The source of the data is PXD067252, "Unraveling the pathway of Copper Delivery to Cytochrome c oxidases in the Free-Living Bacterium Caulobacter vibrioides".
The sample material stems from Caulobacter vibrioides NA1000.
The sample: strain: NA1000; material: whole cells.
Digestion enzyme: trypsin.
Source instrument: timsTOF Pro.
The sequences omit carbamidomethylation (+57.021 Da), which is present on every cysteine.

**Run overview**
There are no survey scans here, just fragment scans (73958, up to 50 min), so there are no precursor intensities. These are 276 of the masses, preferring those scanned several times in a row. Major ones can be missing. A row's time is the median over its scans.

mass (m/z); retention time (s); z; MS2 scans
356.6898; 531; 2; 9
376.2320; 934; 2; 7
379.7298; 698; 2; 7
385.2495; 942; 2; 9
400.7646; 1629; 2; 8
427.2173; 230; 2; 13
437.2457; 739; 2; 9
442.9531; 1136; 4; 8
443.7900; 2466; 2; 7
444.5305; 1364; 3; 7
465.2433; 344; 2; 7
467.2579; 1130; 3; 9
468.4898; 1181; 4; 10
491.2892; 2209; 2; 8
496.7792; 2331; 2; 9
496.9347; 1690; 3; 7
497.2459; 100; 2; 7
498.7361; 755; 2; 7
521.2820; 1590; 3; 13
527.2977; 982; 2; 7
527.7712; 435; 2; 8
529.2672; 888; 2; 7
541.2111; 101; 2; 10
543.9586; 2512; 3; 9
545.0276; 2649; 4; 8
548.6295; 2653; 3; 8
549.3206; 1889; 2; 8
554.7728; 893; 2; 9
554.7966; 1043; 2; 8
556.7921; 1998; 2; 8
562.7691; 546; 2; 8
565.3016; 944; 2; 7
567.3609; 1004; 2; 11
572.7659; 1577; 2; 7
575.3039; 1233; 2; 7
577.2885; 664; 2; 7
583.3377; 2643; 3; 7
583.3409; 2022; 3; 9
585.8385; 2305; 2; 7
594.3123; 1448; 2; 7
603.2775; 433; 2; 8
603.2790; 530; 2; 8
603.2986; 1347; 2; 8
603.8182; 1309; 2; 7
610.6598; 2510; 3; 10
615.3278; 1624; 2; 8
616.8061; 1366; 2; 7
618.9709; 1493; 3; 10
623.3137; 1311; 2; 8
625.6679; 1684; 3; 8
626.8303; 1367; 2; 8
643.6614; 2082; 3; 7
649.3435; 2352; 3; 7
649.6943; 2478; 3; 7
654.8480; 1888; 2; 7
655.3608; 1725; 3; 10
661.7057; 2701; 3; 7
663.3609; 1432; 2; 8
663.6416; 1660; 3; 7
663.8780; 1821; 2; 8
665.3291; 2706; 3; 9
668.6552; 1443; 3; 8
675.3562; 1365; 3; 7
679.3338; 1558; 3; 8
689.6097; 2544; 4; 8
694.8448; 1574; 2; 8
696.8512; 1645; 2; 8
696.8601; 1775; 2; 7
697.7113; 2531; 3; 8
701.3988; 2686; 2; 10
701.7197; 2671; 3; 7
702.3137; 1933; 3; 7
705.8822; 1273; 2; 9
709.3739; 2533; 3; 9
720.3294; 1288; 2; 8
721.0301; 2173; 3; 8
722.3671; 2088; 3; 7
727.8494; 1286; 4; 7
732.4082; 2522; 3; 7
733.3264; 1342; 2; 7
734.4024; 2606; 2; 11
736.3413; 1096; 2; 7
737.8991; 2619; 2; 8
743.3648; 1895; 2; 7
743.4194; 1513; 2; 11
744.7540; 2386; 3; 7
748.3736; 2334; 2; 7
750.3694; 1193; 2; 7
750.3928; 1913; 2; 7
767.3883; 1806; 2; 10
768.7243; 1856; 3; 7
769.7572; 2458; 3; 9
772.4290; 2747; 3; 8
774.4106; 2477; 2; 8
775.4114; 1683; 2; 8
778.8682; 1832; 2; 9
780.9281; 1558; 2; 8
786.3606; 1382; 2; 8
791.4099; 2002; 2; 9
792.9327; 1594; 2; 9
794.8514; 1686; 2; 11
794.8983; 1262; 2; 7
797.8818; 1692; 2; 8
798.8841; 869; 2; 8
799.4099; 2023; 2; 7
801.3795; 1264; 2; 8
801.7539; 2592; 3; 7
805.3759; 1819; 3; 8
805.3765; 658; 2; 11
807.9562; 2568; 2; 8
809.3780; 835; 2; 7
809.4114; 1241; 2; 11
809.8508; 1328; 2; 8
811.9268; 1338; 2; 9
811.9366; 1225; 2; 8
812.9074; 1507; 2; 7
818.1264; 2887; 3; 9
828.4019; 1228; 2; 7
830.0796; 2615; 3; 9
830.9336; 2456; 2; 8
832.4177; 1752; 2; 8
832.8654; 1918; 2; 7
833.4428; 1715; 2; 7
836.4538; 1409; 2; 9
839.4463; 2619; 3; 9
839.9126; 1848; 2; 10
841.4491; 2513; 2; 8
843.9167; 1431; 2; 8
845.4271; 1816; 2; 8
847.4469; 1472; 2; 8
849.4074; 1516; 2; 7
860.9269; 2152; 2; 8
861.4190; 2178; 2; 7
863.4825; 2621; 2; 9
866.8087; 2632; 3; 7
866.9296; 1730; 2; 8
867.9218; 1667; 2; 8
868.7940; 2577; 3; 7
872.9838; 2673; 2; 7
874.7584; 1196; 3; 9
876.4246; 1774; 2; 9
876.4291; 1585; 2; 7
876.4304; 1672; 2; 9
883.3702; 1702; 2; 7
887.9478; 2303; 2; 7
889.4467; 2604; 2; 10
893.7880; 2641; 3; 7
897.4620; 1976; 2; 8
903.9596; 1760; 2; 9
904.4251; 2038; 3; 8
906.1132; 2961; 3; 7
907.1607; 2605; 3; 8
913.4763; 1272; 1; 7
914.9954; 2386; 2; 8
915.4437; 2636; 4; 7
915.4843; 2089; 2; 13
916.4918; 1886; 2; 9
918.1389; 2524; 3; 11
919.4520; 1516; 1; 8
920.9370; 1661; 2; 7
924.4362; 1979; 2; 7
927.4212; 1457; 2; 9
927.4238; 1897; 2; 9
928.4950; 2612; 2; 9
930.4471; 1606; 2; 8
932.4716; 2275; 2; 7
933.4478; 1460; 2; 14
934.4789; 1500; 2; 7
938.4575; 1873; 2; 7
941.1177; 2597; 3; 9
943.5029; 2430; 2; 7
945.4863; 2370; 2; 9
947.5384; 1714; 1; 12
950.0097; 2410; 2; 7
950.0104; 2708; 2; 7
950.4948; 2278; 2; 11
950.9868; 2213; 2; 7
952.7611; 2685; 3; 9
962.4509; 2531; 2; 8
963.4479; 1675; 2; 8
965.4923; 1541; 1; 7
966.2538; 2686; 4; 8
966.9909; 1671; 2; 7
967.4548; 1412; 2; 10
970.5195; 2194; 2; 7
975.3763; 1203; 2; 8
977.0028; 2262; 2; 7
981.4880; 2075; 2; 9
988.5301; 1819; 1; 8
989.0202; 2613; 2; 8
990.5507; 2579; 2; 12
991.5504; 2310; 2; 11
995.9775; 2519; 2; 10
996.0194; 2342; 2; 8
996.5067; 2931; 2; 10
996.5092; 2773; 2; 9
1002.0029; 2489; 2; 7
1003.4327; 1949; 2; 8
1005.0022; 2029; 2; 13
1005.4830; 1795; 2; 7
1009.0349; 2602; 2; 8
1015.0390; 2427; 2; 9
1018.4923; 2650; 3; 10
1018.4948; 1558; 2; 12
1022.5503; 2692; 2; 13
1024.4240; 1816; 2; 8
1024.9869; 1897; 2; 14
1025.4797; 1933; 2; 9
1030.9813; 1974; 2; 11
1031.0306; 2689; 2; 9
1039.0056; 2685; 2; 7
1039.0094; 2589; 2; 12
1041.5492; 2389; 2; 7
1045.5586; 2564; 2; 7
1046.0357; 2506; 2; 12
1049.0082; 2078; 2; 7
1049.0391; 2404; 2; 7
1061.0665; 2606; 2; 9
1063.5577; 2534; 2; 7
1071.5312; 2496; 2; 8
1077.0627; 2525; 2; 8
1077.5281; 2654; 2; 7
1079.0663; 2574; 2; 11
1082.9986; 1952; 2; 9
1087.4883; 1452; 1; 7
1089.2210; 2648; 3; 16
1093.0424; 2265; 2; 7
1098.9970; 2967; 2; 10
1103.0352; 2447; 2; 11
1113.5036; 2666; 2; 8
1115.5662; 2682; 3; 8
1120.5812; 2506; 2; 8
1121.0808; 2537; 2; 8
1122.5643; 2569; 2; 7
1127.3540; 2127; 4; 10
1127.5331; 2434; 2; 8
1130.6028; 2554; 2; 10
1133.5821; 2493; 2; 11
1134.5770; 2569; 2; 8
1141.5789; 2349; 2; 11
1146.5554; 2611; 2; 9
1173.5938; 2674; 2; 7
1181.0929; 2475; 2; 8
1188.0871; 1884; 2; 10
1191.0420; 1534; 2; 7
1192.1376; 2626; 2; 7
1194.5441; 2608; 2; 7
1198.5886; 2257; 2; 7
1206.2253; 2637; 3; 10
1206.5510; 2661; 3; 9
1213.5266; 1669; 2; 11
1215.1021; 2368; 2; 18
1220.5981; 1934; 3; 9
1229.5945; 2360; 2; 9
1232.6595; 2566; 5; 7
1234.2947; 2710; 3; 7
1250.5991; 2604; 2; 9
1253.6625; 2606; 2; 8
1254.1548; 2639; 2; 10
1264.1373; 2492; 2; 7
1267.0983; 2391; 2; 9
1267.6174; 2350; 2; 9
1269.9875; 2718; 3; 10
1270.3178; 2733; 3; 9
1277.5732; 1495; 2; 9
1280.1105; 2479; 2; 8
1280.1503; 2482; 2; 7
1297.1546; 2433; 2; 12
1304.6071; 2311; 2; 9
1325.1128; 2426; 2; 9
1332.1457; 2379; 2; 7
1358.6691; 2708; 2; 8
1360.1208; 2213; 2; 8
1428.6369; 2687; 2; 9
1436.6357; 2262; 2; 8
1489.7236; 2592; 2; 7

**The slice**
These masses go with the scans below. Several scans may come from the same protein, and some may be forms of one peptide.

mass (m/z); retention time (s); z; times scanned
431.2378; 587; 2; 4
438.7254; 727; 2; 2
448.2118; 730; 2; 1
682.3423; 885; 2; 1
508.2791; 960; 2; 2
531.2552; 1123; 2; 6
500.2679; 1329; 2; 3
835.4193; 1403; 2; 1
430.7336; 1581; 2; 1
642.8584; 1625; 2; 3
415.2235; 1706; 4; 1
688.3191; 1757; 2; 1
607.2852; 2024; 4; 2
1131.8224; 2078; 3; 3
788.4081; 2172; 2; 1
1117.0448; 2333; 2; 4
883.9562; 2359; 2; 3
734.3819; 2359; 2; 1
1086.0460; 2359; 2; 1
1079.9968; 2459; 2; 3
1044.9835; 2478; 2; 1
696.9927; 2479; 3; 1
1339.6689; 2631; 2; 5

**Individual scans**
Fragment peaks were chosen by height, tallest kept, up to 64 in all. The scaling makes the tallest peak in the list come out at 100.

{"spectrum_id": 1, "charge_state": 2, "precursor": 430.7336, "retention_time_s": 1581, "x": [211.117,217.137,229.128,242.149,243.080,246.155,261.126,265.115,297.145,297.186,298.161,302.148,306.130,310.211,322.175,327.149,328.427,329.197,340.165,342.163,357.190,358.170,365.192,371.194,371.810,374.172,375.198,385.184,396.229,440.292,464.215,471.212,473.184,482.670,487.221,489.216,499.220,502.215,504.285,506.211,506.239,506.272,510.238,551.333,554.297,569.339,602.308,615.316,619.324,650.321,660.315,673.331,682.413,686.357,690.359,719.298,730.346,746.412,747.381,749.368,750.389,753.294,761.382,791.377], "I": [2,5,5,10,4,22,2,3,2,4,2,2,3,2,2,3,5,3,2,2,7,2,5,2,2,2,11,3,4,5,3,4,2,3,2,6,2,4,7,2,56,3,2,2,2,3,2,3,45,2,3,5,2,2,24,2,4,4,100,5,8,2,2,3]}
Proposed peptides:
1. LGALMEAR 0.90
From: Transketolase (CCNA_03735, A0A0H3CFS6)
Peak identities: 747.381 [y7], 506.239 [y4], 619.324 [y5], 690.359 [y6], 246.155 [y2], 375.198 [y3], 242.149 [b3], 357.190 [y3-H2O], 489.216 [y4-NH3], 365.192 [y7-H2O^2], 229.128 [y2-NH3], 673.331 [y6-NH3], 615.316 [b6], 374.172 [internal-LME], 358.170 [y3-NH3], 686.357 [b7]

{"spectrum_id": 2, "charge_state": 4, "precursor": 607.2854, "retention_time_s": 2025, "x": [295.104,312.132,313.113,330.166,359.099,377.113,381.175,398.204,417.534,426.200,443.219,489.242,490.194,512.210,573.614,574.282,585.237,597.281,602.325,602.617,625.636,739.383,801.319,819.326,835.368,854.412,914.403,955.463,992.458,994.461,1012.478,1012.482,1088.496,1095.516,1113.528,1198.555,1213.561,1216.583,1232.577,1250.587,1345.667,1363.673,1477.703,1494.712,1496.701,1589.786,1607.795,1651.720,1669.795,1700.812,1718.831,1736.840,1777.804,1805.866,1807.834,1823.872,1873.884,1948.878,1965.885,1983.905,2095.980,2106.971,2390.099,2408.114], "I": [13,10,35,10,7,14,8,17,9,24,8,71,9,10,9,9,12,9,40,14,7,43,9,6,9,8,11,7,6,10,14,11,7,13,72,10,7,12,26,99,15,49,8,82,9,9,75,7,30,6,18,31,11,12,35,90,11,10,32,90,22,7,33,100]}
Proposed peptides:
1. QSNLCSEIMLHTGTDHLGQER 0.99
From: Ribonucleoside-diphosphate reductase (CCNA_03607, A0A0H3CC10)
Peak identities: 1250.587 [y11], 1983.905 [y17], 1823.872 [y16], 1494.712 [y13], 1607.795 [y14], 1113.528 [y10], 489.242 [y4], 1363.673 [y12], 739.383 [y6], 602.325 [y5], 313.113 [b3-NH3], 1965.885 [y17-H2O], 1736.840 [y15], 1232.577 [y11-H2O], 426.200 [b4-NH3], 1718.831 [y15-H2O], 1345.667 [y12-H2O], 377.113 [internal-CSE], 1095.516 [y10-H2O], 1805.866 [y16-H2O], 914.403 [b8-H2O], 1012.482 [y9], 330.166 [internal-SEI], 312.132 [b3-H2O], 801.319 [b7-H2O], 417.534 [y11^3], 1589.786 [y14-H2O], 835.368 [b15-H2O^2], 490.194 [internal-LCSE], 854.412 [y7], 1213.561 [precursor^2], 359.099 [internal-CSE-H2O], 955.463 [y8], 819.326 [b7], 992.458 [y17^2]

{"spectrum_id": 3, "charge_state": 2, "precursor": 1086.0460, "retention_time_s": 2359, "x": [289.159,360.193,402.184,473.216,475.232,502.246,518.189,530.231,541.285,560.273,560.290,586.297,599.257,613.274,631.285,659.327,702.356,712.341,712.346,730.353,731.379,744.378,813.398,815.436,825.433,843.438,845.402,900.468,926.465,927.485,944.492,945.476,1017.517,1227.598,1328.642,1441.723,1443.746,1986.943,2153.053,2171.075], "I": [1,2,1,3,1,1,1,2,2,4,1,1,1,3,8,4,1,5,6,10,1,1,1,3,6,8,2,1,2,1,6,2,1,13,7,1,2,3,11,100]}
Proposed peptides:
1. ALCGAGTVLTPDAVDAVAEAGGR 0.99
From: 2-dehydro-3-deoxy-6-phosphogalactonate aldolase (CCNA_00825, A0A0H3C6E0)
Peak identities: 2171.075 [precursor], 1227.598 [b13], 730.353 [b8], 843.438 [b9], 631.285 [b7], 1328.642 [y14], 944.492 [b10], 825.433 [b9-H2O], 712.346 [b8-H2O], 560.273 [y6], 613.274 [b7-H2O], 1986.943 [y21], 815.436 [a9], 473.216 [b5], 926.465 [b10-H2O], 360.193 [y4], 530.231 [b6], 845.402 [y9], 289.159 [y3], 402.184 [b4], 702.356 [a8], 1441.723 [b15], 502.246 [a6]

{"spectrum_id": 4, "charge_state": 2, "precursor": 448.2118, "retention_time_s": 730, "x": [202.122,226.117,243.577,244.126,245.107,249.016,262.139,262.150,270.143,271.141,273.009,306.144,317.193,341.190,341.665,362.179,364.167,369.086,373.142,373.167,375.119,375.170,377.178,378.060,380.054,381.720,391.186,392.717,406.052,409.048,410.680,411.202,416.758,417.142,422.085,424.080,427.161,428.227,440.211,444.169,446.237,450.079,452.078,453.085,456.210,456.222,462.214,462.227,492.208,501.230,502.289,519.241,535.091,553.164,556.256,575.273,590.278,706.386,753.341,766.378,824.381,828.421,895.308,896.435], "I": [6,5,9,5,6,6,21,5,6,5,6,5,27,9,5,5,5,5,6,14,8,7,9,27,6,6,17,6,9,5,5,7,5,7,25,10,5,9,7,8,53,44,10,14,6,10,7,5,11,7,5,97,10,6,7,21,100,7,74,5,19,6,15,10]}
Proposed peptides:
1. AAYAGAEDK 0.99
From: Ribonucleoside-diphosphate reductase (CCNA_03607, A0A0H3CC10)
Peak identities: 590.278 [y6], 519.241 [y5], 753.341 [y7], 262.139 [y2], 824.381 [y8], 391.186 [y3], 373.167 [y3-H2O], 377.178 [b4], 501.230 [y5-H2O], 462.214 [y4], 244.126 [y2-H2O], 306.144 [b3]

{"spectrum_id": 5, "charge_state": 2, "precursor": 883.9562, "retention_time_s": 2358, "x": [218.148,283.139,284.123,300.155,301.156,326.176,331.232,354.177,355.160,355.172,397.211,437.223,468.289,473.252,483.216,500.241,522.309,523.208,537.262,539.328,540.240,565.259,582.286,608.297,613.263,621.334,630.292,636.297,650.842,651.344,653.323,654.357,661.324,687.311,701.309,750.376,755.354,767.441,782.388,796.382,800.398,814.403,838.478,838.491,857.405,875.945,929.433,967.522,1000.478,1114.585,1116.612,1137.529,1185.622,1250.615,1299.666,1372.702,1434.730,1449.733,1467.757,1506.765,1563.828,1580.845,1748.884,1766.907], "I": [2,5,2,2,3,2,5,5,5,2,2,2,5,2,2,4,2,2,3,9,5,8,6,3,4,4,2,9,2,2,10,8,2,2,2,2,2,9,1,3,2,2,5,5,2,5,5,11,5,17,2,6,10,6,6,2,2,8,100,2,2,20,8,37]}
Proposed peptides:
1. GELPANAFEALDAHIAK 0.99
From: Transketolase (CCNA_03735, A0A0H3CFS6)
Peak identities: 1467.757 [y14], 1766.907 [precursor], 1580.845 [y15], 1114.585 [y10], 967.522 [y9], 1185.622 [y11], 653.323 [b7], 539.328 [y5], 767.441 [y7], 636.297 [b7-NH3], 1449.733 [y14-H2O], 654.357 [y6], 565.259 [b6-NH3], 582.286 [b6], 1299.666 [y12], 838.478 [y8], 468.289 [y4], 929.433 [b9], 283.139 [internal-PAN], 354.177 [internal-PANA], 1000.478 [b10], 331.232 [y3], 218.148 [y2], 630.292 [internal-PANAFE], 1563.828 [y15-NH3], 300.155 [b3], 397.211 [b4], 522.309 [y5-NH3], 800.398 [b8], 782.388 [b8-H2O]

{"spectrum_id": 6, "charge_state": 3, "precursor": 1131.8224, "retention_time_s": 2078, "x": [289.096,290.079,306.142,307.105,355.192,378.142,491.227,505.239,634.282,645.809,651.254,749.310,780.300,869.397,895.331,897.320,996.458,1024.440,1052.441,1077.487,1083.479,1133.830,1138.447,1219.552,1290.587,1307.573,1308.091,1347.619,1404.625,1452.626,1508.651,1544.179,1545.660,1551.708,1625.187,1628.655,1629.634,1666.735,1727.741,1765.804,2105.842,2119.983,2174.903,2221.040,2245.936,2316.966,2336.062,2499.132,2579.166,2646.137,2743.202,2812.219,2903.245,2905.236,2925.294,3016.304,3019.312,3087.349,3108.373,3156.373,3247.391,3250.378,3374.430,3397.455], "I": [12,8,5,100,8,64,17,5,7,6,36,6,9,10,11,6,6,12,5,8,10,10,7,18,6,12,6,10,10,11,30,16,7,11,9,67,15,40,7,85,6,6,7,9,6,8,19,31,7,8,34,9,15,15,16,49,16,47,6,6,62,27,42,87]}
Proposed peptides:
1. AAYAGAEDKAEAAAGGFDVPEKTDYDECLACQ 0.99
From: Ribonucleoside-diphosphate reductase (CCNA_03607, A0A0H3CC10)
Peak identities: 307.105 [y2], 1765.804 [b19], 1628.655 [y13], 378.142 [y3], 3247.391 [b31], 3016.304 [b29], 3087.349 [b30], 1666.735 [b18], 651.254 [y5], 2743.202 [b27], 2499.132 [b25], 1508.651 [b29^2], 2336.062 [b24], 1219.552 [b13], 491.227 [y4], 1544.179 [b30^2], 2903.245 [b28], 1307.573 [b26^2], 289.096 [y2-H2O], 895.331 [y7], 1551.708 [b17], 1347.619 [b15], 1404.625 [b16], 2221.040 [b23], 780.300 [y6], 290.079 [y2-NH3], 1077.487 [b11], 2316.966 [y21], 2174.903 [y19], 1727.741 [y14], 634.282 [b7], 2119.983 [b22], 2245.936 [y20], 996.458 [b21^2], 1290.587 [b14], 749.310 [b8], 645.809 [b14^2], 306.142 [b3], 1052.441 [y18^2], 505.239 [b6]

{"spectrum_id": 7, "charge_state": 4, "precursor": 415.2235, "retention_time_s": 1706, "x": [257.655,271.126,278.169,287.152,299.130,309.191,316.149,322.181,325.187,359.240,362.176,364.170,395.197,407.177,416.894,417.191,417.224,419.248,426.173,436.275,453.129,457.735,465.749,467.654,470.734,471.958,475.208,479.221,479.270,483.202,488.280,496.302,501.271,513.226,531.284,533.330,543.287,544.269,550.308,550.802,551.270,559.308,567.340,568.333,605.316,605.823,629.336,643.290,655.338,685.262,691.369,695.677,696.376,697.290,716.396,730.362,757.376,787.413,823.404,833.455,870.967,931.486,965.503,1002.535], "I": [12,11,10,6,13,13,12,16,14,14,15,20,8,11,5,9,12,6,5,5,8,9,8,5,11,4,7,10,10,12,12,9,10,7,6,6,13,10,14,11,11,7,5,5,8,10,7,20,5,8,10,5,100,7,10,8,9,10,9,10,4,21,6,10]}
Proposed peptides:
1. LVFAEPAPHEAHLAR 0.99
From: protein O-GlcNAc transferase (CCNA_03834, A0A0H3CG57)
Peak identities: 696.376 [y6], 359.240 [y3], 550.308 [y5-NH3], 417.224 [y7^2], 605.823 [y11-H2O^2 M+1], 501.271 [y9^2], 479.270 [y4-NH3], 496.302 [y4], 395.197 [internal-EPAP], 605.316 [y11-H2O^2], 465.749 [y8^2], 475.208 [internal-HEAH], 567.340 [y5]

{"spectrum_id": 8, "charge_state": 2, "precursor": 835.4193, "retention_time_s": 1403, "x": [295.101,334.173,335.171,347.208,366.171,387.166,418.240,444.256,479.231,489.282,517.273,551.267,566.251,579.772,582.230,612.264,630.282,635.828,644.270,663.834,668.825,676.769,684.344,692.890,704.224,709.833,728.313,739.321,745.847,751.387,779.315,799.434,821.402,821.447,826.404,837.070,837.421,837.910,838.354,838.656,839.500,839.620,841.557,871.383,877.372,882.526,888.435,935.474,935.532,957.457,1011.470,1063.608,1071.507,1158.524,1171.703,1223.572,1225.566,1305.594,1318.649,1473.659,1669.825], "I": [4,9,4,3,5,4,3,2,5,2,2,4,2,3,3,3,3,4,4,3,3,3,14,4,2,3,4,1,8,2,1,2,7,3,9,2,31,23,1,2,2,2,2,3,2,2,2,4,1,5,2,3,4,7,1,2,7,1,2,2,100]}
Proposed peptides:
1. VAYLSSDLHEHATAR 0.90
From: protein O-GlcNAc transferase (CCNA_03834, A0A0H3CG57)
Peak identities: 1669.825 [precursor], 684.344 [y6], 826.404 [precursor-H2O^2], 334.173 [b3], 821.402 [y7], 668.825 [y12^2], 347.208 [y3], 418.240 [y4], 1318.649 [y12-H2O], 1223.572 [y11]

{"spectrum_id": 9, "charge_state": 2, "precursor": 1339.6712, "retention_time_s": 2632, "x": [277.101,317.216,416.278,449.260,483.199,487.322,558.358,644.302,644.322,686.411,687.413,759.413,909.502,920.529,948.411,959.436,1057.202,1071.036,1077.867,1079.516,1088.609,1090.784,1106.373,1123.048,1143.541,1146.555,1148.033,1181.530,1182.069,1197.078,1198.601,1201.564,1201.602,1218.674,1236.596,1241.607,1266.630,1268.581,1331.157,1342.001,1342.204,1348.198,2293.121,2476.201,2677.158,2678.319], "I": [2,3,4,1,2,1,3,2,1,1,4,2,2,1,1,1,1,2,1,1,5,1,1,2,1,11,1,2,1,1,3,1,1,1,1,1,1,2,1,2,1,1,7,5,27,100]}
Proposed peptides:
1. VVSTPCWELFDQQPAAYQAAVIGK 0.90
From: Transketolase (CCNA_03735, A0A0H3CFS6)
Peak identities: 2678.319 [precursor], 1146.555 [y20^2], 1088.609 [y11], 317.216 [y3], 558.358 [y6], 644.302 [b6], 959.436 [b8], 1331.157 [precursor-NH3^2], 487.322 [y5], 1197.078 [y21^2], 920.529 [y9], 686.411 [y7], 1201.564 [b10-H2O]

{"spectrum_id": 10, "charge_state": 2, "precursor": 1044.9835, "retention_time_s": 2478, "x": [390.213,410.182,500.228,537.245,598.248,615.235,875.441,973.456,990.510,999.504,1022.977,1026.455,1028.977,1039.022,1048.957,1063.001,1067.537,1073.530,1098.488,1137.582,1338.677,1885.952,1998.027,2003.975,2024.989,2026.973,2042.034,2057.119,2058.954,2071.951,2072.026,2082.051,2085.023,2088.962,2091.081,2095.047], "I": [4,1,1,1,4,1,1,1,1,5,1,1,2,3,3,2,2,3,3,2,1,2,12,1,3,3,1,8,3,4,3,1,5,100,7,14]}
Proposed peptides:
1. SGHQGMPMGM(ox)ADVATVLWGK 0.30
2. SGHQGMPM(ox)GMADVATVLWGK 0.30
From: Transketolase (CCNA_03735, A0A0H3CFS6), if the peptide is right
Peak identities (first sequence): 2088.962 [precursor], 598.248 [b6], 390.213 [y3], 410.182 [b4]

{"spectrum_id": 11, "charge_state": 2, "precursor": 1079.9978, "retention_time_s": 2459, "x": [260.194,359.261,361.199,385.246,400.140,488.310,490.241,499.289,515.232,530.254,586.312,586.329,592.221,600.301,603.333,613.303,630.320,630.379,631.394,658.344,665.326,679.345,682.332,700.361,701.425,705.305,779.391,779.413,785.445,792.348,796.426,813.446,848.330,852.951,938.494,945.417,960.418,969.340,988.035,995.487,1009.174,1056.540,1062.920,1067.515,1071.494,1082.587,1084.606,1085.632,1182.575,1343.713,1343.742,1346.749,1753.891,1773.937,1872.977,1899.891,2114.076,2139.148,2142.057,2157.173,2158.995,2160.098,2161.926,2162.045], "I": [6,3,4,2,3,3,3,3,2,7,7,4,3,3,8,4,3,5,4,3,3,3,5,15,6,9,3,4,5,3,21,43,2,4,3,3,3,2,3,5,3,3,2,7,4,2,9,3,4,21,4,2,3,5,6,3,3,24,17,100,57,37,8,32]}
Proposed peptides:
1. TAVCCLSSVNAETYLEWR 0.90
From: Ribonucleoside-diphosphate reductase (CCNA_03607, A0A0H3CC10)
Peak identities: 2158.995 [precursor], 705.305 [b6], 603.333 [y4], 1067.515 [y8], 361.199 [y2], 1071.494 [precursor-NH3^2], 960.418 [b9-H2O], 490.241 [y3], 792.348 [b7], 592.221 [b5]
Likely co-fragmented peptide: ALVTNSNLPYPEGVAAAEVLK (2+), giving 385.246 [b4], 488.310 [y4], 499.289 [b5], 630.379 [y6], 700.361 [b7], 701.425 [y7], 813.446 [b8], 1872.977 [y18]

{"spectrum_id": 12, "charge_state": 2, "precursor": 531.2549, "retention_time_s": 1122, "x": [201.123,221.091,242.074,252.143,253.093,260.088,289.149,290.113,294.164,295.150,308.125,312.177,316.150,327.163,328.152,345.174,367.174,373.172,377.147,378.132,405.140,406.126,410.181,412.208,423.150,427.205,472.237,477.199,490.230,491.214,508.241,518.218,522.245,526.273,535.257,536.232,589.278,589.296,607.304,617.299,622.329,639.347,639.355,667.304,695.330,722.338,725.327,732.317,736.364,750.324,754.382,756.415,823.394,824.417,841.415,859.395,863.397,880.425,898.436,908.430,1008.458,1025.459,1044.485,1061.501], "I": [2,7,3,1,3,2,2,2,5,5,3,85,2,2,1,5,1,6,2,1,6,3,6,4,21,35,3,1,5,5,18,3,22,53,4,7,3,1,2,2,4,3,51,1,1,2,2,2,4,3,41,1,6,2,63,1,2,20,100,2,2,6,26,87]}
Proposed peptides:
1. YGSDLVDHR 0.99
From: Transketolase (CCNA_03735, A0A0H3CFS6)
Peak identities: 898.436 [y8], 1061.501 [precursor], 312.177 [y2], 841.415 [y7], 526.273 [y4], 639.355 [y5], 754.382 [y6], 427.205 [y3], 522.245 [precursor-H2O^2], 423.150 [b4], 880.425 [y8-H2O], 508.241 [a5], 536.232 [b5], 221.091 [b2], 405.140 [b4-H2O], 373.172 [internal-GSDL], 410.181 [y3-NH3], 294.164 [y2-H2O], 295.150 [y2-NH3], 412.208 [y7-H2O^2], 736.364 [y6-H2O], 622.329 [y5-NH3], 253.093 [internal-DH], 308.125 [b3], 750.324 [b7], 518.218 [b5-H2O], 242.074 [internal-GSD-H2O], 732.317 [b7-H2O], 290.113 [b3-H2O], 316.150 [internal-SDL], 722.338 [a7], 260.088 [internal-GSD]

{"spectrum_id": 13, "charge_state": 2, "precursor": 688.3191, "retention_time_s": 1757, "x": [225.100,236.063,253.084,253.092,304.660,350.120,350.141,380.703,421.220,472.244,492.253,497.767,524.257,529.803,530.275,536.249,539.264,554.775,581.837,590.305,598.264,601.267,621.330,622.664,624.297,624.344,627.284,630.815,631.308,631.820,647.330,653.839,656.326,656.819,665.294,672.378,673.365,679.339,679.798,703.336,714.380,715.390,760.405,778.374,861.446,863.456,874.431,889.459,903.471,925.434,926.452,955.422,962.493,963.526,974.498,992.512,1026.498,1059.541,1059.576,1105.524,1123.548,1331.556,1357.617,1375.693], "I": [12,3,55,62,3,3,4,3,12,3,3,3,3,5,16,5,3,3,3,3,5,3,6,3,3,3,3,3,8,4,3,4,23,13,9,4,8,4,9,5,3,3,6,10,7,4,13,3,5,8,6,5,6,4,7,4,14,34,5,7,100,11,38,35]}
Proposed peptides:
1. DHPTFIEDVM(ox)R 0.99
From: Ribonucleoside-diphosphate reductase (CCNA_03607, A0A0H3CC10)
Peak identities: 1123.548 [y9], 253.092 [b2], 656.326 [precursor-CH4SO^2], 1026.498 [y8], 225.100 [a2], 421.220 [y3], 778.374 [y6], 679.798 [precursor-NH3^2], 665.294 [y5], 925.434 [y7], 861.446 [y7-CH4SO], 1105.524 [y9-H2O], 962.493 [y8-CH4SO], 536.249 [y4], 598.264 [b5], 955.422 [b8], 350.141 [b3], 630.815 [y10^2], 714.380 [y6-CH4SO], 601.267 [b10^2]

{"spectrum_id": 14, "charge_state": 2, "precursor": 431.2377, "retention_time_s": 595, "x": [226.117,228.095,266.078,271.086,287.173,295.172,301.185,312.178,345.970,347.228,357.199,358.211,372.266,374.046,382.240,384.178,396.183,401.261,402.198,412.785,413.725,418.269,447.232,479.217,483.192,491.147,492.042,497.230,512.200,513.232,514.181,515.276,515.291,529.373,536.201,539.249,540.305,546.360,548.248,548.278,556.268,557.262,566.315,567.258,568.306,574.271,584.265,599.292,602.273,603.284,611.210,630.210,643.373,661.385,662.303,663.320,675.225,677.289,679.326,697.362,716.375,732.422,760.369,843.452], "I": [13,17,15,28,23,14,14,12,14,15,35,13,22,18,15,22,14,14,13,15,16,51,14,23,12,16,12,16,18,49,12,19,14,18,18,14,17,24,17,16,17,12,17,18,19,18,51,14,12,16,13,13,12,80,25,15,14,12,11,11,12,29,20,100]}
Proposed peptides:
1. EADKASIK 0.99
From: Ribonucleoside-diphosphate reductase (CCNA_03607, A0A0H3CC10)
Peak identities: 661.385 [y6], 418.269 [y4], 584.265 [b6-H2O], 732.422 [y7], 546.360 [y5], 497.230 [b5-H2O], 347.228 [y3], 402.198 [internal-DKAS], 602.273 [b6], 643.373 [y6-H2O]

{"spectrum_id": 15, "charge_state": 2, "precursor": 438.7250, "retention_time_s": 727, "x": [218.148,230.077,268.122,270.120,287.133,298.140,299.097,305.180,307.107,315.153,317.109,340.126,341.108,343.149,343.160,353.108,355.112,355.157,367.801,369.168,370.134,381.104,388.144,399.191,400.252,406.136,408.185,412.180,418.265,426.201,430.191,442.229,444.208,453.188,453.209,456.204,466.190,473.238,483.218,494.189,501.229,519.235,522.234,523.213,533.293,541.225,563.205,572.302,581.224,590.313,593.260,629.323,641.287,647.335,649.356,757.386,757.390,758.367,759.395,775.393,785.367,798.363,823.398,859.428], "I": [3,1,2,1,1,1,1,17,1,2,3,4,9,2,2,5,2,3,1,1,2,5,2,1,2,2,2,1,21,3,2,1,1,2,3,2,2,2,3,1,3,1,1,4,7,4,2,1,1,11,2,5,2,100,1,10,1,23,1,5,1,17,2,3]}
Proposed peptides:
1. TQGGDLSAK 0.99
From: Transketolase (CCNA_03735, A0A0H3CFS6)
Peak identities: 647.335 [y7], 758.367 [y8-NH3], 418.265 [y4], 305.180 [y3], 590.313 [y6], 757.386 [y8-H2O], 533.293 [y5], 775.393 [y8], 629.323 [y7-H2O], 218.148 [y2], 343.160 [internal-GGDL], 400.252 [y4-H2O], 641.287 [b7-H2O], 572.302 [y6-H2O], 230.077 [internal-GGD], 287.133 [b3]

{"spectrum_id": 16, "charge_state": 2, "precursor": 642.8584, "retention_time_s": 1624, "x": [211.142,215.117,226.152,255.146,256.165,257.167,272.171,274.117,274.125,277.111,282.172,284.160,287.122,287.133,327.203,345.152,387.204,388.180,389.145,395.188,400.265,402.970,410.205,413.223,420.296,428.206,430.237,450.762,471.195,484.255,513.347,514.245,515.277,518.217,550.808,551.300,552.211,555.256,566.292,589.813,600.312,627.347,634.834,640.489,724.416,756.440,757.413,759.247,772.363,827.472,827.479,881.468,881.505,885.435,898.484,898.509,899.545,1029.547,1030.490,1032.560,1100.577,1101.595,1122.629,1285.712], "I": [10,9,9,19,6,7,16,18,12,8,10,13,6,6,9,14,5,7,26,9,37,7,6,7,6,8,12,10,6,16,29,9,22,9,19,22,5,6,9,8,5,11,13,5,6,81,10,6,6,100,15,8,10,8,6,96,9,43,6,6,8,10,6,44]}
Proposed peptides:
1. ALAMAADGALKPR 0.99
From: protein O-GlcNAc transferase (CCNA_03834, A0A0H3CG57)
Peak identities: 827.472 [y8], 898.509 [y9], 756.440 [y7], 1029.547 [y10], 400.265 [y3], 513.347 [y4], 389.145 [internal-MAAD], 515.277 [y10^2], 255.146 [y2-NH3], 272.171 [y2], 226.152 [internal-KP], 1100.577 [y11], 256.165 [b3], 772.363 [b9], 387.204 [b4]

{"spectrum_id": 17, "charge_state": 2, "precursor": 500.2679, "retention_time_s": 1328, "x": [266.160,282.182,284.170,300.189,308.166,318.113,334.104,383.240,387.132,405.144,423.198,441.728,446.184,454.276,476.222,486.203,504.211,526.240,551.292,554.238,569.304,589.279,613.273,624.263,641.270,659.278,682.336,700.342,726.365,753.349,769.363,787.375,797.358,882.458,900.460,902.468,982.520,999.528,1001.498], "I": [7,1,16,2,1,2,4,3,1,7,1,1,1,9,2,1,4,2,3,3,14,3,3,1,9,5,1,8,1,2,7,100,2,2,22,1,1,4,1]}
Proposed peptides:
1. VLSMDAVHK 0.99
From: Transketolase (CCNA_03735, A0A0H3CFS6)
Peak identities: 787.375 [y7], 900.460 [y8], 284.170 [y2], 569.304 [y5], 454.276 [y4], 700.342 [y6], 769.363 [y7-H2O], 266.160 [y2-H2O], 405.144 [internal-SMDA], 999.528 [precursor], 334.104 [internal-SMD], 383.240 [y3], 551.292 [y5-H2O], 300.189 [b3], 318.113 [internal-MDA], 682.336 [y6-H2O], 441.728 [y8-H2O^2], 282.182 [b3-H2O], 423.198 [internal-DAVH]

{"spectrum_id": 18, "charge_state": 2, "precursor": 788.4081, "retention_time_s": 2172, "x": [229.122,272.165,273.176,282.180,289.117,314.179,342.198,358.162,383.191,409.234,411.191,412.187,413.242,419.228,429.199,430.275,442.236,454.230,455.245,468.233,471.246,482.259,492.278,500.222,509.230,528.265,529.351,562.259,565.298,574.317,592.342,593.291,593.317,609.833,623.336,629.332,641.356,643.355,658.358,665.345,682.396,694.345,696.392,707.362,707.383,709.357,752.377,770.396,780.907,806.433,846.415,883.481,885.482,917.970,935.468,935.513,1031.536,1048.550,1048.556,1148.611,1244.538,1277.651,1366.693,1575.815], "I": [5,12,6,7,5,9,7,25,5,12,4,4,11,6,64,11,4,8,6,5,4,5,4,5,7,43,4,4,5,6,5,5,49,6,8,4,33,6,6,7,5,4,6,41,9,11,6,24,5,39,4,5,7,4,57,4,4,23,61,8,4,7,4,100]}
Proposed peptides:
1. DLEAVLEVNPSHPR 0.99
From: protein O-GlcNAc transferase (CCNA_03834, A0A0H3CG57)
Peak identities: 1575.815 [precursor], 429.199 [b4], 1048.556 [y9], 935.468 [y8], 593.317 [y5], 528.265 [b5], 707.362 [y6], 806.433 [y7], 641.356 [b6], 358.162 [b3], 770.396 [b7], 409.234 [y3], 413.242 [internal-LEAV], 623.336 [b6-H2O], 665.345 [y12-H2O^2], 752.377 [b7-H2O], 574.317 [y10^2], 609.833 [y11^2], 229.122 [b2], 468.233 [y8^2], 1031.536 [y9-NH3], 411.191 [b4-H2O]

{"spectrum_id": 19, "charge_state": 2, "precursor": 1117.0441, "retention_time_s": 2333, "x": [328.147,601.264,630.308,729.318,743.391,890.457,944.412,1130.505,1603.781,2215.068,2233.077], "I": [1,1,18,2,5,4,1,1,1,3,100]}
Proposed peptides:
1. TPEICQSQSVNVFLPGDVDK 0.90
From: Ribonucleoside-diphosphate reductase (CCNA_03607, A0A0H3CC10)
Peak identities: 2233.077 [precursor], 630.308 [y6], 743.391 [y7], 890.457 [y8], 729.318 [b6], 1603.781 [b14], 944.412 [b8], 1130.505 [b10], 601.264 [b5], 328.147 [b3]

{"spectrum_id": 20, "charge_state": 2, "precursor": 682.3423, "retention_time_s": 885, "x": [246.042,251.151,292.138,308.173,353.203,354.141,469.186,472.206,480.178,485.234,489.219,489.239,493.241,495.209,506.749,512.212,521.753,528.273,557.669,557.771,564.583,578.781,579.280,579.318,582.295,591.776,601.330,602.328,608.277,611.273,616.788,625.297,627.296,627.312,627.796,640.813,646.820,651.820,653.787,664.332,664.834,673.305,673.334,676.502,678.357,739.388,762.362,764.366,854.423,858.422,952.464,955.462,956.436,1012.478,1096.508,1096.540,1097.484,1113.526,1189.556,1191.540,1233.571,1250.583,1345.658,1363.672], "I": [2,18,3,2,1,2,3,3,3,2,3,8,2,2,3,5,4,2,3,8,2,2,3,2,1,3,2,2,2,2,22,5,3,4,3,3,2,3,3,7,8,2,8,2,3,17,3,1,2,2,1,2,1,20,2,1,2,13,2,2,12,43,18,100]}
Relative to scan 2, the neutral mass is about 1062.44 Da lighter. The peaks in common include that scan's y4, y5, y6, y7, y8, y9, y10 and y11.
Proposed peptides:
1. LHTGTDHLGQER 0.99
From: Ribonucleoside-diphosphate reductase (CCNA_03607, A0A0H3CC10)
Peak identities: 1363.672 [precursor], 1250.583 [y11], 616.788 [y11-H2O^2], 1012.478 [y9], 251.151 [b2], 739.388 [y6], 1113.526 [y10], 1233.571 [y11-NH3], 673.334 [precursor-H2O^2], 489.239 [y4], 625.297 [b6], 521.753 [b10-H2O^2], 506.749 [y9^2], 762.362 [b7], 472.206 [y4-NH3], 602.328 [y5], 854.423 [y7], 354.141 [internal-TDH], 955.462 [y8], 1096.508 [y10-NH3], 1189.556 [b11], 308.173 [internal-HLG]

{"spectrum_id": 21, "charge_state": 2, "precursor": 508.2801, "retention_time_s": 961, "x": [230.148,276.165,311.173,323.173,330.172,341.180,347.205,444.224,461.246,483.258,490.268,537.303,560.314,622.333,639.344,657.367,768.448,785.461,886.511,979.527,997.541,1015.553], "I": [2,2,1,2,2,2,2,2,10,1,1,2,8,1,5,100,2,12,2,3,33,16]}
Proposed peptides:
1. ETKPVNATR 0.99
From: Transketolase (CCNA_03735, A0A0H3CFS6)
Peak identities: 657.367 [y6], 1015.553 [precursor], 785.461 [y7], 461.246 [y4], 560.314 [y5], 341.180 [b3-H2O], 886.511 [y8], 537.303 [b5-H2O], 444.224 [y4-NH3], 276.165 [y2], 347.205 [y3], 230.148 [internal-TK], 483.258 [internal-PVNAT], 311.173 [internal-PVN]

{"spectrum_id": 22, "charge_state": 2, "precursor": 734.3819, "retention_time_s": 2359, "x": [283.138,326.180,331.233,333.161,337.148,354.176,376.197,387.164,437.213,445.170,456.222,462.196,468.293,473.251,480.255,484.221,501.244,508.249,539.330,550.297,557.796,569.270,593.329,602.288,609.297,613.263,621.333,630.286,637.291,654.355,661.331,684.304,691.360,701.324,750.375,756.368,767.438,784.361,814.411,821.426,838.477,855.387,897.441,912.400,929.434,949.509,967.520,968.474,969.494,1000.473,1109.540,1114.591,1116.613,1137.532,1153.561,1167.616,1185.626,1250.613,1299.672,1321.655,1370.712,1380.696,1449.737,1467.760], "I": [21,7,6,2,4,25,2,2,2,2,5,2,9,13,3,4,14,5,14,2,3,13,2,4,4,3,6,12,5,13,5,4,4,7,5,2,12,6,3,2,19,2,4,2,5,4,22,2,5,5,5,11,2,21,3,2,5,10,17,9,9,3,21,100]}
Compared with scan 5, this peptide measures about 299.15 Da lighter. The peaks in common include that scan's y5, y6, y7, y8, y9, y10, y11 and y12. Shifted by that mass: scan 5's b6 to 283.138 (b3 here), b7 to 354.176 (b4 here), b8 to 501.244 (b5 here), b9 to 630.286 (b6 here), b10 to 701.324 (b7 here).
Proposed peptides:
1. PANAFEALDAHIAK 0.99
From: Transketolase (CCNA_03735, A0A0H3CFS6)
Peak identities: 1467.760 [precursor], 354.176 [b4], 967.520 [y9], 283.138 [b3], 1137.532 [b11], 838.477 [y8], 1299.672 [y12], 539.330 [y5], 501.244 [b5], 569.270 [b11^2], 654.355 [y6], 473.251 [a5], 630.286 [b6], 767.438 [y7], 1114.591 [y10], 1250.613 [b12], 1321.655 [b13], 1370.712 [y13], 468.293 [y4], 701.324 [b7], 326.180 [a4], 331.233 [y3], 929.434 [b9], 1185.626 [y11], 1000.473 [b10], 1109.540 [a11], 661.331 [b13^2], 337.148 [b4-NH3], 484.221 [b5-NH3], 949.509 [y9-H2O], 684.304 [b7-NH3], 613.263 [b6-NH3], 814.411 [b8], 557.796 [y10^2], 437.213 [internal-LDAH], 912.400 [b9-NH3], 462.196 [internal-NAFE], 1167.616 [y11-H2O]

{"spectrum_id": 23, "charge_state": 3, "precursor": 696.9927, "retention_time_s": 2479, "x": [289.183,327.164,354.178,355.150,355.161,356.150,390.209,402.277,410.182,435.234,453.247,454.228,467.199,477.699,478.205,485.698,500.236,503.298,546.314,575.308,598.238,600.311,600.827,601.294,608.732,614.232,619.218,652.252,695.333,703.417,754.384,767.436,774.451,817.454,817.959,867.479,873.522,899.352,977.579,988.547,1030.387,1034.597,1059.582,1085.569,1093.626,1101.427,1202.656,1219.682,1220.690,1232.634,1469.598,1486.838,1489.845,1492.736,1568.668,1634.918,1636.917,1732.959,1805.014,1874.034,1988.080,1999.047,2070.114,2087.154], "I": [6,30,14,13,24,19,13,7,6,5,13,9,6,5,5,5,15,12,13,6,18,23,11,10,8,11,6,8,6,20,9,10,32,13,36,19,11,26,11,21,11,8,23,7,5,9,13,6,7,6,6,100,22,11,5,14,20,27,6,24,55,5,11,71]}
Proposed peptides:
1. SGHQGMPM(ox)GMADVATVLWGK 0.50
2. SGHQGM(ox)PMGMADVATVLWGK 0.50
From: Transketolase (CCNA_03735, A0A0H3CFS6)
Peak identities (first sequence): 774.451 [y7], 899.352 [b9], 1059.582 [y10], 988.547 [y9], 703.417 [y6], 598.238 [b6], 390.209 [y3], 503.298 [y4], 1030.387 [b10], 873.522 [y8], 1101.427 [b11], 608.732 [b12^2], 619.218 [internal-PM(ox)GMAD], 467.199 [b5], 1469.598 [b15-H2O], 410.182 [b4], 1568.668 [b16-H2O]

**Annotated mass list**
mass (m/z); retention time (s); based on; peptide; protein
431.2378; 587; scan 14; EADKASIK; Ribonucleoside-diphosphate reductase (A0A0H3CC10)
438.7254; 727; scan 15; TQGGDLSAK; Transketolase (A0A0H3CFS6)
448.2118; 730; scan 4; AAYAGAEDK; Ribonucleoside-diphosphate reductase (A0A0H3CC10)
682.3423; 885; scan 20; LHTGTDHLGQER; Ribonucleoside-diphosphate reductase (A0A0H3CC10)
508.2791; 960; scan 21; ETKPVNATR; Transketolase (A0A0H3CFS6)
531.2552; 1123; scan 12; YGSDLVDHR; Transketolase (A0A0H3CFS6)
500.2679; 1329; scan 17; VLSMDAVHK; Transketolase (A0A0H3CFS6)
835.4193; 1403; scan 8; VAYLSSDLHEHATAR; protein O-GlcNAc transferase (A0A0H3CG57)
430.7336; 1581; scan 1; LGALMEAR; Transketolase (A0A0H3CFS6)
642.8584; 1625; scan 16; ALAMAADGALKPR; protein O-GlcNAc transferase (A0A0H3CG57)
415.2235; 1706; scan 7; LVFAEPAPHEAHLAR; protein O-GlcNAc transferase (A0A0H3CG57)
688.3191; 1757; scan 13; DHPTFIEDVM(ox)R; Ribonucleoside-diphosphate reductase (A0A0H3CC10)
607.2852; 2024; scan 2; QSNLCSEIMLHTGTDHLGQER; Ribonucleoside-diphosphate reductase (A0A0H3CC10)
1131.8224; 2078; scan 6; AAYAGAEDKAEAAAGGFDVPEKTDYDECLACQ; Ribonucleoside-diphosphate reductase (A0A0H3CC10)
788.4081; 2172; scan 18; DLEAVLEVNPSHPR; protein O-GlcNAc transferase (A0A0H3CG57)
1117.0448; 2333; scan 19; TPEICQSQSVNVFLPGDVDK; Ribonucleoside-diphosphate reductase (A0A0H3CC10)
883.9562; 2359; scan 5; GELPANAFEALDAHIAK; Transketolase (A0A0H3CFS6)
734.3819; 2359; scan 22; PANAFEALDAHIAK; Transketolase (A0A0H3CFS6)
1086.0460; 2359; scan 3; ALCGAGTVLTPDAVDAVAEAGGR; 2-dehydro-3-deoxy-6-phosphogalactonate aldolase (A0A0H3C6E0)
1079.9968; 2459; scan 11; TAVCCLSSVNAETYLEWR; Ribonucleoside-diphosphate reductase (A0A0H3CC10)
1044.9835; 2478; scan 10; SGHQGMPMGM(ox)ADVATVLWGK (only a guess); Transketolase (A0A0H3CFS6), if the peptide is right
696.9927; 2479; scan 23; SGHQGMPM(ox)GMADVATVLWGK (site uncertain); Transketolase (A0A0H3CFS6)
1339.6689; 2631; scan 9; VVSTPCWELFDQQPAAYQAAVIGK; Transketolase (A0A0H3CFS6)

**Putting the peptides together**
- Scans 1, 5, 9, 12, 15, 17, 21, 22 and 23: 9 peptides of Transketolase (CCNA_03735, A0A0H3CFS6). These scans cover residues 14-22, 25-44, 139-147, 324-340, 343-351, 441-448, 522-530 and 573-596 of its 653 residues. Scan 10 may belong here too.
- Scans 2, 4, 6, 11, 13, 14, 19 and 20: 8 peptides of Ribonucleoside-diphosphate reductase (CCNA_03607, A0A0H3CC10). These scans cover residues 300-349, 416-423, 548-567 and 596-627 of its 627 residues.
- Scans 7, 8, 16 and 18: 4 peptides of protein O-GlcNAc transferase (CCNA_03834, A0A0H3CG57). These scans cover residues 157-170, 249-263, 474-488 and 554-566 of its 596 residues.